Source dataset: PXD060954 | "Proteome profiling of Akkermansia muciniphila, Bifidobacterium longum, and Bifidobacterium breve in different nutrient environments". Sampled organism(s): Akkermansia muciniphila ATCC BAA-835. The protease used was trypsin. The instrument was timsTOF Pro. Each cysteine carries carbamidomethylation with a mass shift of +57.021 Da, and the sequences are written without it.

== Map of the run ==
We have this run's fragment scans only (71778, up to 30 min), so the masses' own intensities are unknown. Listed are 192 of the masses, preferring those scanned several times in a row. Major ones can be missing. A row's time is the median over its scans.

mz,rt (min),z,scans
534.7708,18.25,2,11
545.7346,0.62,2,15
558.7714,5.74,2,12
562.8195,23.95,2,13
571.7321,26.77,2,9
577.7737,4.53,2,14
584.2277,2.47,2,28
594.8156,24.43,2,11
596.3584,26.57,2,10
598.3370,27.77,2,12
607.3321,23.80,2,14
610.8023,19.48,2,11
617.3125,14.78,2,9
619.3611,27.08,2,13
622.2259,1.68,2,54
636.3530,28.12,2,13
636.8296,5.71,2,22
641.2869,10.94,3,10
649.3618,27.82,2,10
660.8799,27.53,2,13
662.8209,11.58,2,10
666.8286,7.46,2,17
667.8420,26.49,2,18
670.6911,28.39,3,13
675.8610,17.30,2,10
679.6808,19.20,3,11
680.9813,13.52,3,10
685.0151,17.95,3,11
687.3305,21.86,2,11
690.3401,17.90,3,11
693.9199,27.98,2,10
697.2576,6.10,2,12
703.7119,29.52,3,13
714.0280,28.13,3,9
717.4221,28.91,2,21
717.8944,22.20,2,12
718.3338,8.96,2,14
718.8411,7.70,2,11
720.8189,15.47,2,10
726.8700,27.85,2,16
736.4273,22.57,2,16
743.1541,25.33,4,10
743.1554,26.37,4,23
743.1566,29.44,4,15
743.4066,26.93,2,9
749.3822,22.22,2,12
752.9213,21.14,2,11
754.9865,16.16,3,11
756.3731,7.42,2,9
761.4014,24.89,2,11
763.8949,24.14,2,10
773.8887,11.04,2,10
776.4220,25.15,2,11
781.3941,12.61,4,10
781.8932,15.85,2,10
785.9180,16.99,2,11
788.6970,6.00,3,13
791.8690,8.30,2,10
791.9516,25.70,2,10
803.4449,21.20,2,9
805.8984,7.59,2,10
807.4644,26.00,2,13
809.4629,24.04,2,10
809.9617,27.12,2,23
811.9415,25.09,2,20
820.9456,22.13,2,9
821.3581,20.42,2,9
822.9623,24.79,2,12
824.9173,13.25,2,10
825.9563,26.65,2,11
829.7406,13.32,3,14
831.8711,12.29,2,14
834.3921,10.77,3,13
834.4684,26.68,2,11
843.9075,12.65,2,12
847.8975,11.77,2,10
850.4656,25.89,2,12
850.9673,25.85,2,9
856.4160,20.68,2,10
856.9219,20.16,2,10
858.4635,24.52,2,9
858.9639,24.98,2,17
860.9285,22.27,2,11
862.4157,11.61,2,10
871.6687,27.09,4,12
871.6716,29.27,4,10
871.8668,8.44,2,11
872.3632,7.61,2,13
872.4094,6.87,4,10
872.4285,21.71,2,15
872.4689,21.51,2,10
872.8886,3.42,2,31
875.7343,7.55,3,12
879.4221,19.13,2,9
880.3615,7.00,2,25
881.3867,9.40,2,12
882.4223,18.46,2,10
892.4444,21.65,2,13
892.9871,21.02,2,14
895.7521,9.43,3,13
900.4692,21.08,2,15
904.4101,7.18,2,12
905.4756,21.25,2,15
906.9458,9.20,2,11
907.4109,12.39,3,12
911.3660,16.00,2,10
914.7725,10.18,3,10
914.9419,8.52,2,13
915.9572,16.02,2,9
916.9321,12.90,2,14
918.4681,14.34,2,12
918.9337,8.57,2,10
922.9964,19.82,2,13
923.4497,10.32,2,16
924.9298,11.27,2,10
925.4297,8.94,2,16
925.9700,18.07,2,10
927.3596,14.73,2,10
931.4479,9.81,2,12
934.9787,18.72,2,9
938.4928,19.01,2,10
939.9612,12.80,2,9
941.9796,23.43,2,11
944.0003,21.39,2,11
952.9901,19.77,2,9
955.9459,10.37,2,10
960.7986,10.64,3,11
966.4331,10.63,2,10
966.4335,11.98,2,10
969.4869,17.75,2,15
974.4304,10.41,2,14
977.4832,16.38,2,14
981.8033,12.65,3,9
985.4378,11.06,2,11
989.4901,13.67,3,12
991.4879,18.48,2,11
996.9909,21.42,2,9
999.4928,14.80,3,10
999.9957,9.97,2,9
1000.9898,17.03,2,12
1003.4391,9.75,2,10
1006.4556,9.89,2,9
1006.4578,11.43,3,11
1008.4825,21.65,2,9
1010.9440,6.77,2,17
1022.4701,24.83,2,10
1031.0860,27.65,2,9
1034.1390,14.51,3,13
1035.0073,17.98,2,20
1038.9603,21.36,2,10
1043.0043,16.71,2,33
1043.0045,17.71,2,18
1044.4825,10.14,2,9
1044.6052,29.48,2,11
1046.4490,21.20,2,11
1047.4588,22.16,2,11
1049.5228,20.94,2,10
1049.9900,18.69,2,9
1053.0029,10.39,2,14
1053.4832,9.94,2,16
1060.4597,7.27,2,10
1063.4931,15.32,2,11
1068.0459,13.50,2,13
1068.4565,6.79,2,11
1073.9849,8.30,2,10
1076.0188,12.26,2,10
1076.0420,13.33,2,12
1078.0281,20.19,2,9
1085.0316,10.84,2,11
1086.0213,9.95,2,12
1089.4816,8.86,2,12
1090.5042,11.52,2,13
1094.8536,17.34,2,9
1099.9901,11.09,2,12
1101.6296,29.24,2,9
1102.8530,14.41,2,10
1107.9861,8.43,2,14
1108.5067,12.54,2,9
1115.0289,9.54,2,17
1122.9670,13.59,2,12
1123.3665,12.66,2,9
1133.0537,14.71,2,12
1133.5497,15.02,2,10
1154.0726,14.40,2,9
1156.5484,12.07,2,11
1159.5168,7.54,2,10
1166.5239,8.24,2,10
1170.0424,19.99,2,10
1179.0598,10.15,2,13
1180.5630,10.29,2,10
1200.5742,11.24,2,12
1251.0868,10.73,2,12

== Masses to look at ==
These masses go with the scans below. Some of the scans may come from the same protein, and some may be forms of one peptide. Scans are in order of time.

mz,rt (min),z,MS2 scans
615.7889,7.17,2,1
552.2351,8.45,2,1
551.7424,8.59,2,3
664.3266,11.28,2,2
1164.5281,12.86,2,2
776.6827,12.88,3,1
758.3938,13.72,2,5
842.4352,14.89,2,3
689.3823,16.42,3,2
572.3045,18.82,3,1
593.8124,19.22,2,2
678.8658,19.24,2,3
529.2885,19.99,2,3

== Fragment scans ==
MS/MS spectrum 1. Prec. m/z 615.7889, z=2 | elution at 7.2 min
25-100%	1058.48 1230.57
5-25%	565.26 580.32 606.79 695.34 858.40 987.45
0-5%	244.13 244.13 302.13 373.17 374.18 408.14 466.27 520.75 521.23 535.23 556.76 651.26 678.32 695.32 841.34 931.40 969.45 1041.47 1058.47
Plausible peptides:
* TAAEYDNYRK	confident
Annotation: {"244.13": "b3", "373.17": "b4", "466.27": "y3", "521.23": "y8-NH3++", "565.26": "y9++", "580.32": "y4", "606.79": "p-H2O++", "651.26": "b6", "678.32": "y5-NH3", "695.34": "y5", "858.40": "y6", "969.45": "y7-H2O", "987.45": "y7", "1041.47": "y8-NH3", "1058.48": "y8", "1230.57": "p"}

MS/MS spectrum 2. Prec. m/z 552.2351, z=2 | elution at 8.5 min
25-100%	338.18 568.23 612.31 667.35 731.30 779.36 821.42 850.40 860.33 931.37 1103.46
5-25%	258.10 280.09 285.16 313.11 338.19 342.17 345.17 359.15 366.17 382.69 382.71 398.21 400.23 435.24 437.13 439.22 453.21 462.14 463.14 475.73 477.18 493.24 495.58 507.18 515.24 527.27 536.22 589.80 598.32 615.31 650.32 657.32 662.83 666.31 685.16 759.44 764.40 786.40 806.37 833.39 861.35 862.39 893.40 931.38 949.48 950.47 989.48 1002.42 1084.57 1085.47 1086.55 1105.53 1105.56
Relative to scan 1, this peptide measures about 127.11 Da lighter. Moved by the same mass: scan 1's y4 to 453.21 (y3 here), y5 to 568.23 (y4 here), y6 to 731.30 (y5 here), y7 to 860.33 (y6 here), y8 to 931.38 (y7 here).
Plausible peptides:
* TAAEYDN(deam)YR	confident
Annotation: {"338.18": "y2", "453.21": "y3", "568.23": "y4", "731.30": "y5", "860.33": "y6", "931.38": "y7", "1002.42": "y8", "1103.46": "p"}

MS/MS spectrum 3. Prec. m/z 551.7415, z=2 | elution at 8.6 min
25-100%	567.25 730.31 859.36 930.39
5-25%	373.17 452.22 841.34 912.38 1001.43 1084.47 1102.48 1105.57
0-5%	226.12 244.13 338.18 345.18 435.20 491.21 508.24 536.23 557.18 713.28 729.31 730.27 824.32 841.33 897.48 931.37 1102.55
Against scan 2, this peptide measures about 0.99 Da lighter. Shared peaks include that scan's y2. Shifted by that mass: that scan's y3 to 452.22, y4 to 567.25, y5 to 730.31, y6 to 859.36, y7 to 930.39.
Plausible peptides:
* TAAEYDNYR	confident
Annotation: {"226.12": "b3-H2O", "244.13": "b3", "338.18": "y2", "345.18": "a4", "373.17": "b4", "435.20": "y3-NH3", "452.22": "y3", "508.24": "a5", "536.23": "b5", "567.25": "y4", "713.28": "y5-NH3", "730.31": "y5", "841.34": "y6-H2O", "859.36": "y6", "912.38": "y7-H2O", "930.39": "y7", "1001.43": "y8", "1102.48": "p"}

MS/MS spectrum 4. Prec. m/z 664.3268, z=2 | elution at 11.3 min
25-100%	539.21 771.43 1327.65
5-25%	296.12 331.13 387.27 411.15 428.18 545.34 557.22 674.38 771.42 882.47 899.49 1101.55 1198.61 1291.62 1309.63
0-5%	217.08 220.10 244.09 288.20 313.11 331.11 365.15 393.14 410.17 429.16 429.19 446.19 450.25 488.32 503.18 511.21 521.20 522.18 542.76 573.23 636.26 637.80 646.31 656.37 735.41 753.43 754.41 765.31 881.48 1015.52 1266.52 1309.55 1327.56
Plausible peptides:
* EPSDQPEGTVLR	confident
Annotation: {"288.20": "y2", "296.12": "b3-H2O", "387.27": "y3", "411.15": "b4-H2O", "428.18": "int PSDQ", "429.16": "b4", "450.25": "y8++", "488.32": "y4", "539.21": "b5-H2O", "542.76": "y10-NH3++", "545.34": "y5", "557.22": "b5", "636.26": "b6-H2O", "656.37": "y6-H2O", "674.38": "y6", "753.43": "y7-H2O", "754.41": "y7-NH3", "771.43": "y7", "881.48": "y8-H2O", "882.47": "y8-NH3", "899.49": "y8", "1101.55": "y10", "1198.61": "y11", "1327.65": "p"}

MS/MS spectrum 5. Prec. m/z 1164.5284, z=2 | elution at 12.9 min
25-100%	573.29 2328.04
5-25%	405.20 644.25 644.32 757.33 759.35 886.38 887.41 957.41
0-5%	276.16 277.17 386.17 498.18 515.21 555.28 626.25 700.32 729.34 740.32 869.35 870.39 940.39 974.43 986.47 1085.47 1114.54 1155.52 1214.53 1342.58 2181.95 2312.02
Plausible peptides:
* NAEAEELEAQEQVQDAPAEEK	confident
Annotation: {"276.16": "y2", "386.17": "b4", "405.20": "y3", "498.18": "b5-NH3", "515.21": "b5", "555.28": "y5-H2O", "573.29": "y5", "626.25": "b6-H2O", "644.25": "b6", "644.32": "y6", "729.34": "a7", "740.32": "b7-NH3", "757.33": "b7", "759.35": "y7", "869.35": "b8-NH3", "870.39": "y8-NH3", "886.38": "b8", "887.41": "y8", "940.39": "b9-NH3", "957.41": "b9", "986.47": "y9", "1085.47": "b10", "1114.54": "y10", "1155.52": "p-H2O++", "1214.53": "b11", "1342.58": "b12", "2181.95": "b20", "2328.04": "p"}

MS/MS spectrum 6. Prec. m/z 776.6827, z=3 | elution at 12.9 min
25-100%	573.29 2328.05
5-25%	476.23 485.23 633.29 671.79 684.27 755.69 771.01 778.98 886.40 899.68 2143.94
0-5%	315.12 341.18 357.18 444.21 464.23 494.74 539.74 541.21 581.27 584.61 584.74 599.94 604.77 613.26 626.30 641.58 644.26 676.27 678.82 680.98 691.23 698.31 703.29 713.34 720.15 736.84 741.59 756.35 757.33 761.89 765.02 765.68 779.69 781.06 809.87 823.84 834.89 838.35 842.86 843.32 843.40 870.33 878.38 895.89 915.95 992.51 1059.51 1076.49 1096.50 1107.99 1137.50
Same neutral mass as scan 5, in a different charge state and at about the same time. The peaks in common include scan 5's b6, b7, b8 and y5.
Plausible peptides:
* NAEAEELEAQEQVQDAPAEEK	fairly confident
Annotation: {"315.12": "b3", "444.21": "y8++", "476.23": "y4", "485.23": "y9-NH3++", "573.29": "y5", "626.30": "y6-H2O", "644.26": "b6", "713.34": "y13-NH3++", "757.33": "b7", "771.01": "p-NH3+++", "886.40": "b8", "2328.05": "p"}

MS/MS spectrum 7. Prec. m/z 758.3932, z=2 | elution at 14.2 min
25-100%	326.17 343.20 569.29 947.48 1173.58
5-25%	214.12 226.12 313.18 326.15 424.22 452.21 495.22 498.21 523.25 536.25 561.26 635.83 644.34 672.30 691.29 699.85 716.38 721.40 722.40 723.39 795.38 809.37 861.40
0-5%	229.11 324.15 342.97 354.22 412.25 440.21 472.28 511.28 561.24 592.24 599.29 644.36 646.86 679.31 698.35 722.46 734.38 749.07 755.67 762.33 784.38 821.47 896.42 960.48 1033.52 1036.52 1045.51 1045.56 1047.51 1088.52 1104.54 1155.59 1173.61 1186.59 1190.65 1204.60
Plausible peptides:
* NVVVAHTPEPEPQV	confident
Annotation: {"214.12": "b2", "226.12": "int PQ", "229.11": "y2-NH3", "313.18": "b3", "324.15": "int PEP", "326.17": "y3-NH3", "343.20": "y3", "412.25": "b4", "452.21": "int PEPQ", "569.29": "y5", "635.83": "b12++", "698.35": "y6", "699.85": "b13++", "721.40": "b7", "795.38": "y7", "947.48": "b9", "1104.54": "y10", "1155.59": "b11-H2O", "1173.58": "b11", "1186.59": "y11-NH3"}

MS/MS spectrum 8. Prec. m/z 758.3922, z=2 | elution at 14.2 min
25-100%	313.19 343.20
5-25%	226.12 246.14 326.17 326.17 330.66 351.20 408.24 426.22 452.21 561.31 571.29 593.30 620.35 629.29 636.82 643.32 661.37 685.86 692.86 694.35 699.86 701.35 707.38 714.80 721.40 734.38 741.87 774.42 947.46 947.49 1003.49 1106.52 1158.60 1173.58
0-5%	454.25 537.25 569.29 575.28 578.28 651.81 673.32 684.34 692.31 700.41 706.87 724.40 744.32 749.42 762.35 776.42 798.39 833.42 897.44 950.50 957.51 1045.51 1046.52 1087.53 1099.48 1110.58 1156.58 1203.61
Same precursor as scan 7 and at about the same time. The peaks in common include that scan's b3, b7, b9, b11, b13++, y3 and y5.
Plausible peptides:
* NVVVAHTPEPEPQV	confident
Annotation: {"246.14": "y2", "313.19": "b3", "326.17": "y3-NH3", "343.20": "y3", "452.21": "int PEPQ", "569.29": "y5", "578.28": "b11-H2O++", "593.30": "y11-H2O++", "620.35": "b6", "643.32": "y12-NH3++", "692.86": "y13-NH3++", "699.86": "b13++", "721.40": "b7", "947.49": "b9", "1087.53": "y10-NH3", "1156.58": "b11-NH3", "1173.58": "b11", "1203.61": "y11"}

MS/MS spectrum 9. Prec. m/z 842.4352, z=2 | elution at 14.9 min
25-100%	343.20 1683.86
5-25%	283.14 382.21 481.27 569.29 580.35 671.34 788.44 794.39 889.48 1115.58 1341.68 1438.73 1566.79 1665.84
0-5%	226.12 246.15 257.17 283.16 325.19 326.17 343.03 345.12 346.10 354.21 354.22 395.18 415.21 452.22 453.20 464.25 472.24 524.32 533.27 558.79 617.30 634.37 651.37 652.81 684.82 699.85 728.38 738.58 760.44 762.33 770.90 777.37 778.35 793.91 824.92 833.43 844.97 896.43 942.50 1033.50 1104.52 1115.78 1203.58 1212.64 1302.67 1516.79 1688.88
Against scan 7, this peptide measures about 168.08 Da heavier. The peaks in common include that scan's y3, y5 and y10. Moved by the same mass: scan 7's b2 to 382.21 (b4 here), b3 to 481.27 (b5 here), b4 to 580.35 (b6 here), b7 to 889.48 (b9 here), b9 to 1115.58 (b11 here).
Plausible peptides:
* PANVVVAHTPEPEPQV	confident
Annotation: {"226.12": "int PQ", "246.15": "y2", "283.14": "b3", "325.19": "y3-H2O", "326.17": "y3-NH3", "343.20": "y3", "382.21": "b4", "453.20": "int PEPE", "464.25": "b5-NH3", "472.24": "y4", "481.27": "b5", "569.29": "y5", "580.35": "b6", "671.34": "b13++", "760.44": "a8", "777.37": "y7-H2O", "778.35": "y7-NH3", "788.44": "b8", "793.91": "y15++", "833.43": "p-H2O++", "889.48": "b9", "896.43": "y8", "1033.50": "y9", "1104.52": "y10", "1115.58": "b11", "1203.58": "y11", "1212.64": "b12", "1302.67": "y12", "1341.68": "b13", "1438.73": "b14", "1566.79": "b15", "1683.86": "p"}

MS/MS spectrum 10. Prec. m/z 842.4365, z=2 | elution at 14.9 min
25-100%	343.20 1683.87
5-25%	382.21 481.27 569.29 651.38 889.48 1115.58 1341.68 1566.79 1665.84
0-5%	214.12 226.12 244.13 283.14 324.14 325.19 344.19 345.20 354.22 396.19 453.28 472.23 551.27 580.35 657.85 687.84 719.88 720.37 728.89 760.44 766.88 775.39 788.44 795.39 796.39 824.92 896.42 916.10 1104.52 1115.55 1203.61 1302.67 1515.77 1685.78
Same precursor as scan 9 and at about the same time. The peaks in common include that scan's b15, y3, y4, y5, y8, y10, y11 and y12.
Plausible peptides:
* PANVVVAHTPEPEPQV	confident
Annotation: {"226.12": "int PQ", "283.14": "b3", "325.19": "y3-H2O", "343.20": "y3", "382.21": "b4", "453.28": "a5", "472.23": "y4", "481.27": "b5", "551.27": "y5-H2O", "569.29": "y5", "580.35": "b6", "651.38": "b7", "719.88": "b14++", "760.44": "a8", "775.39": "b15-NH3++", "788.44": "b8", "795.39": "y7", "889.48": "b9", "896.42": "y8", "1104.52": "y10", "1115.58": "b11", "1203.61": "y11", "1302.67": "y12", "1341.68": "b13", "1515.77": "y14", "1566.79": "b15", "1683.87": "p"}

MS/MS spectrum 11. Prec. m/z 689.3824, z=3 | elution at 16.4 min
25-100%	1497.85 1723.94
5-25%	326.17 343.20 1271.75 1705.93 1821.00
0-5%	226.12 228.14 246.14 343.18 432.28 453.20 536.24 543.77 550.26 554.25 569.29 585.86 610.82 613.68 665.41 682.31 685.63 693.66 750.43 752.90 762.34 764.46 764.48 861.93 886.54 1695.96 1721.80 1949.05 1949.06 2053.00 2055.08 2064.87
Relative to scan 10, this peptide measures about 382.27 Da heavier. Shared peaks include scan 10's y3 and y5. Moved by the same mass: scan 10's b3 to 665.41 (b6 here), b4 to 764.48 (b7 here), b9 to 1271.75 (b12 here), b11 to 1497.85 (b14 here), b13 to 1723.94 (b16 here).
Plausible peptides:
* LLRPANVVVAHTPEPEPQV	confident
Annotation: {"226.12": "int PQ", "246.14": "y2", "326.17": "y3-NH3", "343.20": "y3", "432.28": "b8++", "453.20": "int PEPE", "543.77": "y10-H2O++", "569.29": "y5", "585.86": "b11++", "665.41": "b6", "764.48": "b7", "1271.75": "b12", "1497.85": "b14", "1695.96": "a16", "1705.93": "b16-H2O", "1723.94": "b16", "1821.00": "b17", "1949.06": "b18"}

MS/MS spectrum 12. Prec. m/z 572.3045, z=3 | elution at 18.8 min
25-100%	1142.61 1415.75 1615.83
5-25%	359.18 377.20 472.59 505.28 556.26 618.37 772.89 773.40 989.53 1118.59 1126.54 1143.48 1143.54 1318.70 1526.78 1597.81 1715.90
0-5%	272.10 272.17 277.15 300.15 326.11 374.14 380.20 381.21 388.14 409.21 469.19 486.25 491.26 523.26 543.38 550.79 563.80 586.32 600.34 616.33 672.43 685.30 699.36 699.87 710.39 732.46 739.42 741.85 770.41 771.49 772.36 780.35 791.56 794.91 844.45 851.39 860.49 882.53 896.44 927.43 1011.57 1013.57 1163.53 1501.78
Plausible peptides:
* VAEPSLEEELLKW(ox)R	leaning
Annotation: {"272.17": "a3", "300.15": "b3", "359.18": "y2-H2O", "377.20": "y2", "472.59": "y11+++", "505.28": "y3", "550.79": "y8-H2O++", "556.26": "int PSLEE", "616.33": "y9++", "618.37": "y4", "685.30": "int PSLEEE", "699.36": "y11-H2O++", "699.87": "y11-NH3++", "772.89": "y12++", "773.40": "y12++ M+1", "860.49": "y6", "989.53": "y7", "1118.59": "y8", "1318.70": "y10", "1415.75": "y11", "1526.78": "y12-H2O", "1597.81": "y13-H2O", "1615.83": "y13"}

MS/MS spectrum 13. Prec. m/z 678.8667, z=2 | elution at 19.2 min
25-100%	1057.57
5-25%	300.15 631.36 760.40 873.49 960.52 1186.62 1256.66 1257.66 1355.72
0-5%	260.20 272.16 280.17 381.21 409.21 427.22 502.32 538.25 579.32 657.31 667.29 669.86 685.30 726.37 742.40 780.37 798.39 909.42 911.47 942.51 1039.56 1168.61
Plausible peptides:
* VAEPSLEEELLK	confident
Annotation: {"260.20": "y2", "272.16": "a3", "300.15": "b3", "502.32": "y4", "579.32": "b6-H2O", "631.36": "y5", "669.86": "p-H2O++", "685.30": "int PSLEEE", "726.37": "b7", "742.40": "y6-H2O", "760.40": "y6", "873.49": "y7", "942.51": "y8-H2O", "960.52": "y8", "1039.56": "y9-H2O", "1057.57": "y9", "1168.61": "y10-H2O", "1186.62": "y10", "1257.66": "y11"}

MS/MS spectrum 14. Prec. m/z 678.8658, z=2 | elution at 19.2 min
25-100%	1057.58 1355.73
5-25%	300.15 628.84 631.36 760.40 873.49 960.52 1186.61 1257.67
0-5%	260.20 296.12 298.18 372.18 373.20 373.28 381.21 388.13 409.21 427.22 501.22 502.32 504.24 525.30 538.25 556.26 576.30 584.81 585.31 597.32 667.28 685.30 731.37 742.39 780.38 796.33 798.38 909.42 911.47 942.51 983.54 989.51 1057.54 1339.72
The same precursor as scan 13 and at about the same time. Recurring here: that scan's y2, y4, y5, y6, y7, y8, y9 and y10.
Plausible peptides:
* VAEPSLEEELLK	confident
Annotation: {"260.20": "y2", "298.18": "int PSL", "300.15": "b3", "373.28": "y3", "388.13": "int EEE", "427.22": "int EPSL", "501.22": "int LEEE", "502.32": "y4", "556.26": "int PSLEE", "584.81": "y10-H2O++", "597.32": "b6", "631.36": "y5", "742.39": "y6-H2O", "760.40": "y6", "873.49": "y7", "942.51": "y8-H2O", "960.52": "y8", "1057.58": "y9", "1186.61": "y10"}

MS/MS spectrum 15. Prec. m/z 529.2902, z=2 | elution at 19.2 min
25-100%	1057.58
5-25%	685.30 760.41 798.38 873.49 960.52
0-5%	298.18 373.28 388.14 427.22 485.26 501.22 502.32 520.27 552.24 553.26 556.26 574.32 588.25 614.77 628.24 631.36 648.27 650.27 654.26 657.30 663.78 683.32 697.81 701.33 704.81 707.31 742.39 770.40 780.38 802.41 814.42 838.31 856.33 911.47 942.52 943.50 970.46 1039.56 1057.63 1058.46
Against scan 14, this peptide measures about 299.15 Da lighter. The peaks in common include that scan's y3, y4, y5, y6, y7 and y8. Moved by the same mass: that scan's b6 to 298.18 (b3 here).
Plausible peptides:
* PSLEEELLK	confident
Annotation: {"298.18": "b3", "373.28": "y3", "427.22": "b4", "485.26": "int EELL", "501.22": "int LEEE", "502.32": "y4", "556.26": "b5", "631.36": "y5", "657.30": "a6", "685.30": "b6", "742.39": "y6-H2O", "760.41": "y6", "770.40": "a7", "780.38": "b7-H2O", "798.38": "b7", "873.49": "y7", "911.47": "b8", "942.52": "y8-H2O", "943.50": "y8-NH3", "960.52": "y8", "1057.58": "p"}

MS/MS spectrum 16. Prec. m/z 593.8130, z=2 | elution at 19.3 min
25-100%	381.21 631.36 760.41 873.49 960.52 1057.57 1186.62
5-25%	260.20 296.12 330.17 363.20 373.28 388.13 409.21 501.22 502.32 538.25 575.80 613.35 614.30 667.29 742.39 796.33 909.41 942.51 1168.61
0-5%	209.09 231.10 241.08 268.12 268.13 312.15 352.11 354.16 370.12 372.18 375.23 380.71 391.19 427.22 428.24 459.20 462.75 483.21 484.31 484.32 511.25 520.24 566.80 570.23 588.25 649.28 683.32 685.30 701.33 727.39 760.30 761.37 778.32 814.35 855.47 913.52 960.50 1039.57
Compared with scan 15, the neutral mass is about 129.05 Da heavier. Shared peaks include scan 15's y3, y4, y5, y6, y7 and y8. Shifted by that mass: that scan's b3 to 427.22 (b4 here), b5 to 685.30 (b6 here), b6 to 814.35 (b7 here).
Plausible peptides:
* EPSLEEELLK	confident
Annotation: {"209.09": "b2-H2O", "260.20": "y2", "296.12": "b3-H2O", "312.15": "int SLE-H2O", "330.17": "int SLE", "354.16": "int LEE-H2O", "370.12": "int EEE-H2O", "372.18": "int LEE", "373.28": "y3", "380.71": "y6++", "388.13": "int EEE", "409.21": "b4-H2O", "427.22": "b4", "428.24": "y7-H2O++", "501.22": "int LEEE", "502.32": "y4", "538.25": "b5-H2O", "613.35": "y5-H2O", "631.36": "y5", "667.29": "b6-H2O", "685.30": "b6", "742.39": "y6-H2O", "760.41": "y6", "796.33": "b7-H2O", "814.35": "b7", "855.47": "y7-H2O", "873.49": "y7", "909.41": "b8-H2O", "942.51": "y8-H2O", "960.52": "y8", "1039.57": "y9-H2O", "1057.57": "y9", "1186.62": "p"}

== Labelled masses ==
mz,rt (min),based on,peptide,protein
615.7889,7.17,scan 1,TAAEYDNYRK,grpE
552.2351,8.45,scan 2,TAAEYDN(deam)YR,grpE
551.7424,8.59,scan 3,TAAEYDNYR,grpE
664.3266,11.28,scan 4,EPSDQPEGTVLR,grpE
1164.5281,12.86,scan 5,NAEAEELEAQEQVQDAPAEEK,grpE
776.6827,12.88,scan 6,NAEAEELEAQEQVQDAPAEEK,grpE
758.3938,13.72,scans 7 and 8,NVVVAHTPEPEPQV,grpE
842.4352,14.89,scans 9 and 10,PANVVVAHTPEPEPQV,grpE
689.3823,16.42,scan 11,LLRPANVVVAHTPEPEPQV,grpE
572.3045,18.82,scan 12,VAEPSLEEELLKW(ox)R (uncertain),"grpE, if the peptide is right"
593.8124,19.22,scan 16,EPSLEEELLK,grpE
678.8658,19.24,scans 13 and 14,VAEPSLEEELLK,grpE
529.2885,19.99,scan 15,PSLEEELLK,grpE

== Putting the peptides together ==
- Scans 1, 2, 3, 4, 5, 6, 7, 8, 9, 10, 11, 13, 14, 15 and 16: 10 peptides of Protein GrpE (grpE, B2UL08). These scans cover residues 9-41, 49-58, 143-154 and 166-184 of its 184 residues. Scan 12 may belong here too.